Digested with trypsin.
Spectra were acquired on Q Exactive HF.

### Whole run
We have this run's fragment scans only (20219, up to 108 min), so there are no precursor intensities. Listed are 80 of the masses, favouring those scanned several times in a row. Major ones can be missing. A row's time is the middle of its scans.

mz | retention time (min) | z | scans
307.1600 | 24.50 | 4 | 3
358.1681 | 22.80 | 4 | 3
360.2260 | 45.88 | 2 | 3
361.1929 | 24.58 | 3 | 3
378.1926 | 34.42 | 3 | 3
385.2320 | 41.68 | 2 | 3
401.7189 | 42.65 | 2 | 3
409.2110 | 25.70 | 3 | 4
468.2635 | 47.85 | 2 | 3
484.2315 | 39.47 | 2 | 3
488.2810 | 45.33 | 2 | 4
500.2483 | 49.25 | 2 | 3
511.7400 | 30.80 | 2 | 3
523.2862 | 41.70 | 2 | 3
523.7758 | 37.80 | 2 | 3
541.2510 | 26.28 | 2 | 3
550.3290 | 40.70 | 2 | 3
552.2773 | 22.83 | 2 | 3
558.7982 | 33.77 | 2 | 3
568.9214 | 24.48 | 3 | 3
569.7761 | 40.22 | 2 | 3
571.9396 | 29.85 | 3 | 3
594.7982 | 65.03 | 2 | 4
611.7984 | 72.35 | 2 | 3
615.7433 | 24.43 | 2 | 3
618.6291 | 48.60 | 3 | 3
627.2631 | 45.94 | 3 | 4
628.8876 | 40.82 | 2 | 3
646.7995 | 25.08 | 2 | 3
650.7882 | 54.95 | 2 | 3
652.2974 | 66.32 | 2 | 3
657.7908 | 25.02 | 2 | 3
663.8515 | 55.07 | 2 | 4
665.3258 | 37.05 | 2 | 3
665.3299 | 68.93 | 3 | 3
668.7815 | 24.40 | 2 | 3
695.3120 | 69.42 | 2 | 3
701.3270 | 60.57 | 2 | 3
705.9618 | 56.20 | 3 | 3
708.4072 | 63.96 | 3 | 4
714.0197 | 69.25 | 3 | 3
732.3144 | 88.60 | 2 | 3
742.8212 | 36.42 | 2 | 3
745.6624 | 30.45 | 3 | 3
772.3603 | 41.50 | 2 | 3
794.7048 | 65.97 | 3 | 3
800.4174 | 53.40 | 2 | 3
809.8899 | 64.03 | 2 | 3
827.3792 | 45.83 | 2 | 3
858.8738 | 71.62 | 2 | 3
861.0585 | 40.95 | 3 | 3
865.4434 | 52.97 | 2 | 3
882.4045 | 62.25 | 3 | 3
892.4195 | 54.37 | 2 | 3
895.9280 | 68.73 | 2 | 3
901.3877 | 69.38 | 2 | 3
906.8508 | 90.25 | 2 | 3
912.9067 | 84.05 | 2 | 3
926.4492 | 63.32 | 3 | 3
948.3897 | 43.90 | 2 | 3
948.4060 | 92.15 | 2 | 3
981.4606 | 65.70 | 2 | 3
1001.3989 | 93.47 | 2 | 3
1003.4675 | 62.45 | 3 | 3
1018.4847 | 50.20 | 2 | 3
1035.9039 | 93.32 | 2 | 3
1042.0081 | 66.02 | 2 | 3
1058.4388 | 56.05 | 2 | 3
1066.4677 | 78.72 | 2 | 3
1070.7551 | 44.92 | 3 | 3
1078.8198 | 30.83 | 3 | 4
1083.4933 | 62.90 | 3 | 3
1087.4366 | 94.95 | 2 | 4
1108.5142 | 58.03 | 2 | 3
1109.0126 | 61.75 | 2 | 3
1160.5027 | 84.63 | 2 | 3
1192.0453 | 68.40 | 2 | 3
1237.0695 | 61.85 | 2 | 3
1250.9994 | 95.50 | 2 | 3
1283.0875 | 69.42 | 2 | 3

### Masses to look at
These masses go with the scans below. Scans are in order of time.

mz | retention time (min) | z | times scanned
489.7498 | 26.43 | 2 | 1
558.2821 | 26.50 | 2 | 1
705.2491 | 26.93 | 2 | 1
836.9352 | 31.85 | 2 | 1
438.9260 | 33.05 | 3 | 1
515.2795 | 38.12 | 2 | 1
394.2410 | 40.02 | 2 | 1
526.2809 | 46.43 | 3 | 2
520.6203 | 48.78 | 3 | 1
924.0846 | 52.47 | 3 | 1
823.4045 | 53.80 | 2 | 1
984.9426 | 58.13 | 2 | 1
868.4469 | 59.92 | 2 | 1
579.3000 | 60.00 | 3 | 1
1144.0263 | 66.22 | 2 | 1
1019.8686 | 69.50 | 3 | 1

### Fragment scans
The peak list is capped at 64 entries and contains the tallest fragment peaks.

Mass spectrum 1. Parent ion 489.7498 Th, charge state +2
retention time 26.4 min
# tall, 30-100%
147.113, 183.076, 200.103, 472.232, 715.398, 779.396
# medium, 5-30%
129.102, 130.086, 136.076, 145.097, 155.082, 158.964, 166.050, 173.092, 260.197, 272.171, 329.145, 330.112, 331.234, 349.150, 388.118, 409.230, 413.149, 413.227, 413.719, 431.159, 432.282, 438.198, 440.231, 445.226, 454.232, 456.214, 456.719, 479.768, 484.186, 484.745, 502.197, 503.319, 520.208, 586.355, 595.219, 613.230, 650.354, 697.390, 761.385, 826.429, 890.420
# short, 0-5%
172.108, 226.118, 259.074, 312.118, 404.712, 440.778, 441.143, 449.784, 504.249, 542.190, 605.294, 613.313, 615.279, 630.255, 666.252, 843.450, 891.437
Assigned peaks: 147.113 [y1] | 260.197 [y2] | 331.234 [y3] | 432.282 [y4] | 503.319 [y5] | 650.354 [y6] | 779.396 [y7] | 454.232 [y8 2+] | 200.103 [b2] | 329.145 [b3] | 129.102 [y1-H2O] | 130.086 [y1-NH3] | 586.355 [y6-CH4SO] | 715.398 [y7-CH4SO] | 761.385 [y7-H2O] | 890.420 [y8-NH3] | 445.226 [y8-H2O 2+] | 183.076 [b2-NH3] | 312.118 [b3-NH3] | 630.255 [b6-H2O] | 172.108 [a2] | 145.097 [internal-AT-CO] | 155.082 [internal-AT-H2O] | 173.092 [internal-AT]
Hits:
1. AQEM(ox)ATAIK [very strong]

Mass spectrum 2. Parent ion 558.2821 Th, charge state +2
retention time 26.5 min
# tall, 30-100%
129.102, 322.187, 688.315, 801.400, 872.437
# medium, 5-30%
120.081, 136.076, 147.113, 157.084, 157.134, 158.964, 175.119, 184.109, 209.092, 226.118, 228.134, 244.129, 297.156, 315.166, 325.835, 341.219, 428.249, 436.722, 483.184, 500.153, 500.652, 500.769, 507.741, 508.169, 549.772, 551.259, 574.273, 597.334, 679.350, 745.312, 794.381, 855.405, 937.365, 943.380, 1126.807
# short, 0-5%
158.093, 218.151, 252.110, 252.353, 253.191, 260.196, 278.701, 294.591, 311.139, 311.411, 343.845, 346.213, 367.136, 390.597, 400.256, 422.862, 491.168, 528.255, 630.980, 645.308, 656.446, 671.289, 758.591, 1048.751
Assigned peaks: 175.119 [y1] | 322.187 [y2] | 574.273 [y4] | 688.315 [y5] | 801.400 [y6] | 872.437 [y7] | 436.722 [y7 2+] | 500.769 [y8 2+] | 244.129 [b2] | 315.166 [b3] | 428.249 [b4] | 679.350 [b6] | 794.381 [b7] | 158.093 [y1-NH3] | 671.289 [y5-NH3] | 855.405 [y7-NH3] | 226.118 [b2-H2O] | 297.156 [b3-H2O] | 400.256 [a4] | 549.772 [prec-NH3 2+] | 228.134 [internal-IN] | 252.110 [internal-NH] | 367.136 [internal-NHD] | 120.081 [Imm-F]
Hits:
1. DKAINHDFR [very strong]

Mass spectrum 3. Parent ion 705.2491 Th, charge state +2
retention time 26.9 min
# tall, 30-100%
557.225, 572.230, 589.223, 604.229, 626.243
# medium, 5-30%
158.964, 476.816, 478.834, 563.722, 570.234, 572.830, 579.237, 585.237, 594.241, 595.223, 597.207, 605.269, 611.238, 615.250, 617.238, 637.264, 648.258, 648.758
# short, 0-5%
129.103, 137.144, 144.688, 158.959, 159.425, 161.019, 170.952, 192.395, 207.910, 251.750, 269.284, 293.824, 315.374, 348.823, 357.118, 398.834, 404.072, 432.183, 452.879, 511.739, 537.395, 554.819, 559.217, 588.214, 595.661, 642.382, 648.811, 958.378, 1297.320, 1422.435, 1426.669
Assigned peaks: none made
Hits: no peptide assigned

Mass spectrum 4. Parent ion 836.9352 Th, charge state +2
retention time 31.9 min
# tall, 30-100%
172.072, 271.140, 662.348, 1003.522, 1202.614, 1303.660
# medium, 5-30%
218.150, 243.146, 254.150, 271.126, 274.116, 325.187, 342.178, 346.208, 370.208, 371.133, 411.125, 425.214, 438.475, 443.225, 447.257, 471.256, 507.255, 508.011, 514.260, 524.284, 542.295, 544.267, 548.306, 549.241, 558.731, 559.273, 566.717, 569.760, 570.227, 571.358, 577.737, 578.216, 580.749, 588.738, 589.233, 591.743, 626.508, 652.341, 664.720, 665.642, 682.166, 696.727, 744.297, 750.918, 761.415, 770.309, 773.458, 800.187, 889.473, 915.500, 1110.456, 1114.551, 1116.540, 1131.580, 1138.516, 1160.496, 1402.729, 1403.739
Assigned peaks: 218.150 [y2] | 346.208 [y3] | 447.257 [y4] | 548.306 [y5] | 662.348 [y6] | 761.415 [y7] | 889.473 [y8] | 1003.522 [y9] | 1131.580 [y10] | 1202.614 [y11] | 1303.660 [y12] | 1402.729 [y13] | 172.072 [b2] | 271.140 [b3] | 370.208 [b4] | 471.256 [b5] | 542.295 [b6] | 1114.551 [y10-NH3] | 524.284 [b6-H2O] | 243.146 [a3] | 342.178 [internal-NQV] | 443.225 [internal-QVNT] | 1403.739 [y13 isotope]
Hits:
1. GNVVTAQNQVNTTQAK [very strong]

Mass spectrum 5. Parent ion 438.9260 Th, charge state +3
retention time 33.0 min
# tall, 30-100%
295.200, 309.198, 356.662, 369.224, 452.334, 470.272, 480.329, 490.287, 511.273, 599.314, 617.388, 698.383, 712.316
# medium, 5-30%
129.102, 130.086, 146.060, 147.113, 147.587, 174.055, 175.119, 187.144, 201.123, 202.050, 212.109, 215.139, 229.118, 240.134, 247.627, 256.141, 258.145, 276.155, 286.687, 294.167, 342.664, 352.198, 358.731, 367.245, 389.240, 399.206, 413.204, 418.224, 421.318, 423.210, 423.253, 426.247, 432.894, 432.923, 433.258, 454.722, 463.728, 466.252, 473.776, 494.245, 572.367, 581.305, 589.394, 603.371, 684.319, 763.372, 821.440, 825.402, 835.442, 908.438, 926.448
Assigned peaks: 175.119 [y1] | 369.224 [y3] | 470.272 [y4] | 599.314 [y5] | 698.383 [y6] | 835.442 [y7] | 418.224 [y7 2+] | 367.245 [b3] | 480.329 [b4] | 617.388 [b5] | 309.198 [b5 2+] | 358.731 [b6 2+] | 423.253 [b7 2+] | 473.776 [b8 2+] | 352.198 [y3-NH3] | 581.305 [y5-H2O] | 466.252 [y8-NH3 2+] | 452.334 [a4] | 589.394 [a5] | 432.923 [prec-H2O 3+] | 201.123 [internal-VE-CO] | 229.118 [internal-VE] | 433.258 [prec-H2O 3+ isotope]
Hits:
1. RPLLHVETPPR [very strong]

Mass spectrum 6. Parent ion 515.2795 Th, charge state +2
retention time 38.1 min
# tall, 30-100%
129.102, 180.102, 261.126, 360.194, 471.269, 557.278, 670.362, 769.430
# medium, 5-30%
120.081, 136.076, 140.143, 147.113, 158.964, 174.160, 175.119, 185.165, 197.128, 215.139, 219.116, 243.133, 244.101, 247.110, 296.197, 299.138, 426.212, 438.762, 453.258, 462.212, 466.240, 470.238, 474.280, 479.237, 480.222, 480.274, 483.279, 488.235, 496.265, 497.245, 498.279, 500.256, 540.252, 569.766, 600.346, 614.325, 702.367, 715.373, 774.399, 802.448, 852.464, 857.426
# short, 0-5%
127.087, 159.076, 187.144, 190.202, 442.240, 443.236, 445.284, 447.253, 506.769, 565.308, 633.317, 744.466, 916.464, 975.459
Assigned peaks: 175.119 [y1] | 443.236 [y4] | 500.256 [y5] | 557.278 [y6] | 670.362 [y7] | 769.430 [y8] | 916.464 [y9] | 261.126 [b2] | 360.194 [b3] | 426.212 [y4-NH3] | 540.252 [y6-NH3] | 852.464 [y9-CH4SO] | 197.128 [b2-CH4SO] | 296.197 [b3-CH4SO] | 483.279 [prec-CH4SO 2+] | 506.769 [prec-NH3 2+]
Hits:
1. IM(ox)VLGGGPNR [very strong]
Another precursor seems to contribute: LEYYGTDHVQYR (3+, m/z 515.24): 243.133 [b2] | 466.240 [y3] | 565.308 [y4] | 702.367 [y5] | 975.459 [y8]

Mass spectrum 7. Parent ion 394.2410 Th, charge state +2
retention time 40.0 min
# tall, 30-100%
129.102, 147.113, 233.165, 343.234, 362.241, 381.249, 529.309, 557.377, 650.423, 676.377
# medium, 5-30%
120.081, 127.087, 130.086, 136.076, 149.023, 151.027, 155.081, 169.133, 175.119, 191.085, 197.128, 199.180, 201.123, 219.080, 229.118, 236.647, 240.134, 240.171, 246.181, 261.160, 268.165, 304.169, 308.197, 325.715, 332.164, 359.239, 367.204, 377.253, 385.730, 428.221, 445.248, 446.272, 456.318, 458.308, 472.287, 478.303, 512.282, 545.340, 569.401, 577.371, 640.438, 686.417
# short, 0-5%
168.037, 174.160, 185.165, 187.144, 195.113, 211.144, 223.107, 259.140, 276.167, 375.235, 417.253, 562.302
Assigned peaks: 147.113 [y1] | 246.181 [y2] | 343.234 [y3] | 456.318 [y4] | 569.401 [y5] | 640.438 [y6] | 219.080 [b2] | 332.164 [b3] | 445.248 [b4] | 129.102 [y1-H2O] | 130.086 [y1-NH3] | 155.081 [b2-CH4SO] | 268.165 [b3-CH4SO] | 381.249 [b4-CH4SO] | 478.303 [b5-CH4SO] | 577.371 [b6-CH4SO] | 191.085 [a2] | 304.169 [a3] | 417.253 [a4] | 362.241 [prec-CH4SO 2+] | 385.730 [prec-NH3 2+]
Hits:
1. M(ox)ALIPVK [very strong]
Another precursor seems to contribute: IFGPVTR (2+, m/z 395.23): 175.119 [y1] | 261.160 [b2] | 276.167 [y2] | 375.235 [y3] | 472.287 [y4] | 529.309 [y5] | 676.377 [y6]

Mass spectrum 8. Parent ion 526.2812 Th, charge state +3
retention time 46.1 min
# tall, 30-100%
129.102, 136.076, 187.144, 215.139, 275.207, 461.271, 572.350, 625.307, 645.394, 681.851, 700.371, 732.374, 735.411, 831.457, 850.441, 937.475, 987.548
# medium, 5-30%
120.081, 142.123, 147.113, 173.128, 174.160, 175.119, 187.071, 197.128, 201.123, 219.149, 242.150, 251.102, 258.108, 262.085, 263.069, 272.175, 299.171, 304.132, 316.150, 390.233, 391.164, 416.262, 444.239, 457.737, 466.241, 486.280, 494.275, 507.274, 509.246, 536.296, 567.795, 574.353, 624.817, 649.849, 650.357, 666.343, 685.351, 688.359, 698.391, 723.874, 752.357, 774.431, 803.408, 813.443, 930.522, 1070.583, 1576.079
Assigned peaks: 147.113 [y1] | 275.207 [y2] | 390.233 [y3] | 461.271 [y4] | 574.353 [y5] | 645.394 [y6] | 774.431 [y7] | 831.457 [y8] | 930.522 [y9] | 987.548 [y10] | 494.275 [y10 2+] | 567.795 [y11 2+] | 625.307 [y12 2+] | 681.851 [y13 2+] | 732.374 [y14 2+] | 215.139 [b2] | 129.102 [y1-H2O] | 444.239 [y4-NH3] | 813.443 [y8-H2O] | 1070.583 [y11-CH4SO] | 649.849 [y13-CH4SO 2+] | 700.371 [y14-CH4SO 2+] | 197.128 [b2-H2O] | 187.144 [a2] | 187.071 [internal-GE] | 258.108 [internal-GEA] | 263.069 [internal-N(deam)M(ox)] | 304.132 [internal-M(ox)GV] | 650.357 [y13-CH4SO 2+ isotope]
Hits:
1. ITLN(deam)M(ox)GVGEAIADKK [very strong]

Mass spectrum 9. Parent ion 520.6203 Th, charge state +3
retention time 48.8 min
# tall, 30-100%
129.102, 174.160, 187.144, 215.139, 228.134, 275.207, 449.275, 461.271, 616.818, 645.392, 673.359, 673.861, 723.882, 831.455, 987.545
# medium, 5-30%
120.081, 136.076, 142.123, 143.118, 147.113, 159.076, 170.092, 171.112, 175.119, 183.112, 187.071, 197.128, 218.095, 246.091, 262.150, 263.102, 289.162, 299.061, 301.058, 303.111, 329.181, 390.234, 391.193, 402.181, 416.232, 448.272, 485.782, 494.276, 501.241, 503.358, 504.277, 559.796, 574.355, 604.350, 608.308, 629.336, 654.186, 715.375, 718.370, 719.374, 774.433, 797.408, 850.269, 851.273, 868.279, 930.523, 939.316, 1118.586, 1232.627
Against scan 8, this peptide measures about 16.98 Da lighter. Recurring here: that scan's y4, y5, y6, y7, y8, y9, y10 and y10 2+. Shifted by that mass, divided by the ion's charge: scan 8's y12 2+ to 616.818, y13 2+ to 673.359, y14 2+ to 723.882.
Assigned peaks: 147.113 [y1] | 275.207 [y2] | 390.234 [y3] | 461.271 [y4] | 574.355 [y5] | 645.392 [y6] | 774.433 [y7] | 831.455 [y8] | 416.232 [y8 2+] | 930.523 [y9] | 987.545 [y10] | 494.276 [y10 2+] | 1118.586 [y11] | 559.796 [y11 2+] | 1232.627 [y12] | 616.818 [y12 2+] | 673.359 [y13 2+] | 723.882 [y14 2+] | 215.139 [b2] | 129.102 [y1-H2O] | 608.308 [y12-NH3 2+] | 715.375 [y14-NH3 2+] | 197.128 [b2-H2O] | 187.144 [a2] | 159.076 [internal-GE-CO] | 187.071 [internal-GE] | 218.095 [internal-NM-CO] | 228.134 [internal-LN] | 246.091 [internal-NM] | 303.111 [internal-NMG] | 329.181 [internal-TLN] | 402.181 [internal-NMGV] | 673.861 [y13 2+ isotope]
Hits:
1. ITLNMGVGEAIADKK [very strong]

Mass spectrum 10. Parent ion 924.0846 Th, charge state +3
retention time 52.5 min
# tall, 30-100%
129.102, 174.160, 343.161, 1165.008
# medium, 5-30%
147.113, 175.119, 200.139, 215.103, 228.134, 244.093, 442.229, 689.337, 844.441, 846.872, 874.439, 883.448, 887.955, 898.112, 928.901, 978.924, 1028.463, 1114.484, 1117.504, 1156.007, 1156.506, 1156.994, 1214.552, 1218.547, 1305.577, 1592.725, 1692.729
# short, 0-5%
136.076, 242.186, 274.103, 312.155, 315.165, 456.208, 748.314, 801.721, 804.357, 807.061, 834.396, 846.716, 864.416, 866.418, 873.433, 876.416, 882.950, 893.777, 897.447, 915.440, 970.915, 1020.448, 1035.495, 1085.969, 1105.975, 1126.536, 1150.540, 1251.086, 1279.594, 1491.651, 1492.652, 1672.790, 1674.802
Assigned peaks: 175.119 [y1] | 689.337 [y5] | 804.357 [y6] | 1117.504 [y9] | 1218.547 [y10] | 1305.577 [y11] | 1491.651 [y12] | 1692.729 [y14] | 846.872 [y14 2+] | 978.924 [y16 2+] | 1028.463 [y17 2+] | 1085.969 [y18 2+] | 1114.484 [y19 2+] | 1165.008 [y20 2+] | 1214.552 [y21 2+] | 215.103 [b2] | 343.161 [b3] | 442.229 [b4] | 915.440 [b9] | 1105.975 [y19-NH3 2+] | 1156.007 [y20-H2O 2+] | 1156.506 [y20-NH3 2+] | 315.165 [a3] | 200.139 [internal-QV-CO] | 228.134 [internal-QV] | 244.093 [internal-DQ] | 274.103 [internal-TGD] | 136.076 [Imm-Y] | 1492.652 [y12 isotope]
Hits:
1. VDQVTGDVTYSNWSTNQADHTFER [very strong]

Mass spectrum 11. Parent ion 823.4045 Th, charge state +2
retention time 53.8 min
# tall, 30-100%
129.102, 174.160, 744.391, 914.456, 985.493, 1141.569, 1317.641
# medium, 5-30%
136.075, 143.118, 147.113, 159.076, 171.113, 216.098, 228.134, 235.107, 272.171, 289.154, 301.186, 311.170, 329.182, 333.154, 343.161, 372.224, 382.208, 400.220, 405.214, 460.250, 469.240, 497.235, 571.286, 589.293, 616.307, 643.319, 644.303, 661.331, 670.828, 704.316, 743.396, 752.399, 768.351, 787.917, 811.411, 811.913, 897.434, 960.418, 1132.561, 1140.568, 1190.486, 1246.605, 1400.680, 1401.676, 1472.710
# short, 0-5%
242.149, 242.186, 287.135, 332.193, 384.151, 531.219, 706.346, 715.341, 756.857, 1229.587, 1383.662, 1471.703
Assigned peaks: 147.113 [y1] | 332.193 [y3] | 460.250 [y4] | 589.293 [y5] | 704.316 [y6] | 914.456 [y8] | 985.493 [y9] | 1132.561 [y10] | 1246.605 [y11] | 1317.641 [y12] | 159.076 [b2] | 216.098 [b3] | 329.182 [b4] | 400.220 [b5] | 661.331 [b7] | 129.102 [y1-H2O] | 571.286 [y5-H2O] | 897.434 [y8-NH3] | 1229.587 [y11-NH3] | 311.170 [b4-H2O] | 382.208 [b5-H2O] | 497.235 [b6-NH3] | 643.319 [b7-H2O] | 644.303 [b7-NH3] | 715.341 [b8-NH3] | 811.411 [b9-H2O] | 301.186 [a4] | 372.224 [a5] | 143.118 [internal-GI-CO] | 171.113 [internal-GI] | 242.149 [internal-AGI] | 333.154 [internal-ANF]
Hits:
1. SAGIANFAPLDEQNAK [strong]

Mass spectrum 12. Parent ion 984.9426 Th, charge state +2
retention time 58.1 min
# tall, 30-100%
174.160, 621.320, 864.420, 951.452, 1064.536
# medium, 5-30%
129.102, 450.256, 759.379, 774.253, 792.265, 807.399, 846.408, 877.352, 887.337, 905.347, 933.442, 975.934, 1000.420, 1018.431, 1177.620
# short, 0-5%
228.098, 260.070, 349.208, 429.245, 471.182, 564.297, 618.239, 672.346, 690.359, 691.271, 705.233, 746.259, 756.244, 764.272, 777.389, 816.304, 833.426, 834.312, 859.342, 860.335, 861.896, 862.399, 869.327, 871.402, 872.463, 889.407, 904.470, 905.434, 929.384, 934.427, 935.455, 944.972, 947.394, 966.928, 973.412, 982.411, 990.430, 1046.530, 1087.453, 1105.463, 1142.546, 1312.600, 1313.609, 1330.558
Assigned peaks: none made
Hits: no reliable match

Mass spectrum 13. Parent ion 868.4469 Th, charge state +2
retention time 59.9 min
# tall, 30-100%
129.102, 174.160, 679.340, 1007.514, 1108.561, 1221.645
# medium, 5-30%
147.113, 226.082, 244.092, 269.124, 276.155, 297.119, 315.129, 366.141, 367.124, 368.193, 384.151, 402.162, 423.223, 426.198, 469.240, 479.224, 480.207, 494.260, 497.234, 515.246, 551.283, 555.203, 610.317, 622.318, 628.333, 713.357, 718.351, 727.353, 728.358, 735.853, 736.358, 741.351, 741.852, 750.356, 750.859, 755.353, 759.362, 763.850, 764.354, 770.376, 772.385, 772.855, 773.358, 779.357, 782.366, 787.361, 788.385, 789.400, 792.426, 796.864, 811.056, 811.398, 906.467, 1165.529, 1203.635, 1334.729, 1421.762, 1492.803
Assigned peaks: 147.113 [y1] | 276.155 [y2] | 423.223 [y3] | 494.260 [y4] | 551.283 [y5] | 622.318 [y6] | 679.340 [y7] | 792.426 [y8] | 906.467 [y9] | 1007.514 [y10] | 1108.561 [y11] | 1221.645 [y12] | 1334.729 [y13] | 1421.762 [y14] | 1492.803 [y15] | 244.092 [b2] | 315.129 [b3] | 402.162 [b4] | 515.246 [b5] | 628.333 [b6] | 129.102 [y1-H2O] | 1203.635 [y12-H2O] | 226.082 [b2-H2O] | 297.119 [b3-H2O] | 384.151 [b4-H2O] | 497.234 [b5-H2O] | 610.317 [b6-H2O]
Hits:
1. ENASLLTTNIGAGAFEK [very strong]

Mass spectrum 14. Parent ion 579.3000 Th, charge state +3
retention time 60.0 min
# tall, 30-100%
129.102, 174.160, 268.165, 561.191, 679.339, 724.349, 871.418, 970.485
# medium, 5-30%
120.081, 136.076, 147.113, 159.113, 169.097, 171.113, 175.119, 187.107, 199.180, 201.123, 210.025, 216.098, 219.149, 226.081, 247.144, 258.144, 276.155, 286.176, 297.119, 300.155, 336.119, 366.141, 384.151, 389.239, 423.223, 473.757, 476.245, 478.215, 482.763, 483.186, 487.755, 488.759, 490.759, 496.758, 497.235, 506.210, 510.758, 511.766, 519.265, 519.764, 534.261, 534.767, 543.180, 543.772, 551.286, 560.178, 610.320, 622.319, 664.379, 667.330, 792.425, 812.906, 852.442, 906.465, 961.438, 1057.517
Same neutral mass as scan 13, in a different charge state and at about the same time. The peaks in common include scan 13's y1, y2, y3, y5, y6, y7, y8 and y9.
Assigned peaks: 147.113 [y1] | 276.155 [y2] | 423.223 [y3] | 551.286 [y5] | 622.319 [y6] | 679.339 [y7] | 792.425 [y8] | 906.465 [y9] | 129.102 [y1-H2O] | 258.144 [y2-H2O] | 476.245 [y4-H2O] | 534.261 [y5-NH3] | 226.081 [b2-H2O] | 297.119 [b3-H2O] | 384.151 [b4-H2O] | 497.235 [b5-H2O] | 610.320 [b6-H2O] | 216.098 [a2] | 120.081 [Imm-F]
Hits:
1. ENASLLTTNIGAGAFEK [very strong]

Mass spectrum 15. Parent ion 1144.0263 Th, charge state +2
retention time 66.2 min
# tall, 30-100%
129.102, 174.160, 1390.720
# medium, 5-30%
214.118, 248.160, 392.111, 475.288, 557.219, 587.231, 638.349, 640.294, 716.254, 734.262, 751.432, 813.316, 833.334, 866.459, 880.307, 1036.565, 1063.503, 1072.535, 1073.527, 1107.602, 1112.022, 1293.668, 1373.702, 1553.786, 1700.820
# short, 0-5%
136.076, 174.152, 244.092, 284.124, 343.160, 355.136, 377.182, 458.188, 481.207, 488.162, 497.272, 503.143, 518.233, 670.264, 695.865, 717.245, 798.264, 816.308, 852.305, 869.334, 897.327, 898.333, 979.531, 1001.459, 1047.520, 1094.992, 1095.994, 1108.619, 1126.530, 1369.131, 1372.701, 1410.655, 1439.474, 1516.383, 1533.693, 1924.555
Assigned peaks: 248.160 [y2] | 475.288 [y4] | 638.349 [y5] | 751.432 [y6] | 866.459 [y7] | 1036.565 [y9] | 1107.602 [y10] | 1293.668 [y12] | 1390.720 [y13] | 695.865 [y13 2+] | 1553.786 [y14] | 1700.820 [y15] | 214.118 [b2] | 343.160 [b3] | 458.188 [b4] | 587.231 [b5] | 734.262 [b6] | 897.327 [b7] | 129.102 [y1-H2O] | 1372.701 [y13-H2O] | 1373.702 [y13-NH3] | 670.264 [b6-CH4SO] | 716.254 [b6-H2O] | 717.245 [b6-NH3] | 833.334 [b7-CH4SO] | 880.307 [b7-NH3] | 869.334 [a7] | 1112.022 [prec-CH4SO 2+] | 244.092 [internal-NE] | 284.124 [internal-PGE] | 392.111 [internal-DEM(ox)] | 488.162 [internal-NEDE] | 136.076 [Imm-Y] | 898.333 [b7 isotope]
Hits:
1. VNEDEM(ox)YPGEAGIDIYNLTK [very strong]

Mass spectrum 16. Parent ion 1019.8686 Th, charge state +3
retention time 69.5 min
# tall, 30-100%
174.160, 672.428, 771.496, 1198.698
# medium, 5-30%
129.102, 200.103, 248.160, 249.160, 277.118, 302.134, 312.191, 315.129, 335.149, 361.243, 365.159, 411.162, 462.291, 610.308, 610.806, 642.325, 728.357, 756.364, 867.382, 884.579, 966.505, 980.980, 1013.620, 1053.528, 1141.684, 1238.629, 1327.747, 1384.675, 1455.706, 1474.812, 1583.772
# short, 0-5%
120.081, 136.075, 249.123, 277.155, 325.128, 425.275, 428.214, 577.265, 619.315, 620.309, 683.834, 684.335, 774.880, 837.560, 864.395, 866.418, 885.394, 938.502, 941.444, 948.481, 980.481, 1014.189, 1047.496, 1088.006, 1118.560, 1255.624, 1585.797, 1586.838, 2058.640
Assigned peaks: 248.160 [y2] | 361.243 [y3] | 462.291 [y4] | 672.428 [y6] | 771.496 [y7] | 884.579 [y8] | 1013.620 [y9] | 1141.684 [y10] | 1198.698 [y11] | 1327.747 [y12] | 1474.812 [y13] | 277.155 [b2] | 642.325 [b5] | 756.364 [b6] | 966.505 [b8] | 1053.528 [b9] | 1255.624 [b11] | 1384.675 [b12] | 1455.706 [b13] | 728.357 [b13 2+] | 1583.772 [b14] | 129.102 [y1-H2O] | 948.481 [b8-H2O] | 619.315 [b11-H2O 2+] | 683.834 [b12-H2O 2+] | 249.160 [a2] | 938.502 [a8] | 1014.189 [prec-NH3 3+] | 200.103 [internal-AQ] | 249.123 [internal-FE-CO] | 277.118 [internal-FE] | 302.134 [internal-TEA] | 312.191 [internal-PIT] | 315.129 [internal-EGQ] | 425.275 [internal-PITL] | 428.214 [internal-GQEI] | 120.081 [Imm-F] | 136.075 [Imm-Y] | 684.335 [b12-H2O 2+ isotope]
Hits:
1. YIEVHNPLSTTEAQFEGQEIVPITLTK [very strong]

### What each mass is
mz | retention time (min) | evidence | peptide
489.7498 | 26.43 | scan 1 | AQEM(ox)ATAIK
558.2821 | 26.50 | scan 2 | DKAINHDFR
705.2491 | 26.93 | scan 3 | not assigned
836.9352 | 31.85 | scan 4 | GNVVTAQNQVNTTQAK
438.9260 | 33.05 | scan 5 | RPLLHVETPPR
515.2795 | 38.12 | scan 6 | IM(ox)VLGGGPNR
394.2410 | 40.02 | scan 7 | M(ox)ALIPVK
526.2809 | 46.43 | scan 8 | ITLN(deam)M(ox)GVGEAIADKK
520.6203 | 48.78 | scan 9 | ITLNMGVGEAIADKK
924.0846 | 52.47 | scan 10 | VDQVTGDVTYSNWSTNQADHTFER
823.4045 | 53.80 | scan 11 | SAGIANFAPLDEQNAK
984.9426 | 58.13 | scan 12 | not assigned
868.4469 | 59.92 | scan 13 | ENASLLTTNIGAGAFEK
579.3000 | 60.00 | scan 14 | ENASLLTTNIGAGAFEK
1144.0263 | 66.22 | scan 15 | VNEDEM(ox)YPGEAGIDIYNLTK
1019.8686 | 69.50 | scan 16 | YIEVHNPLSTTEAQFEGQEIVPITLTK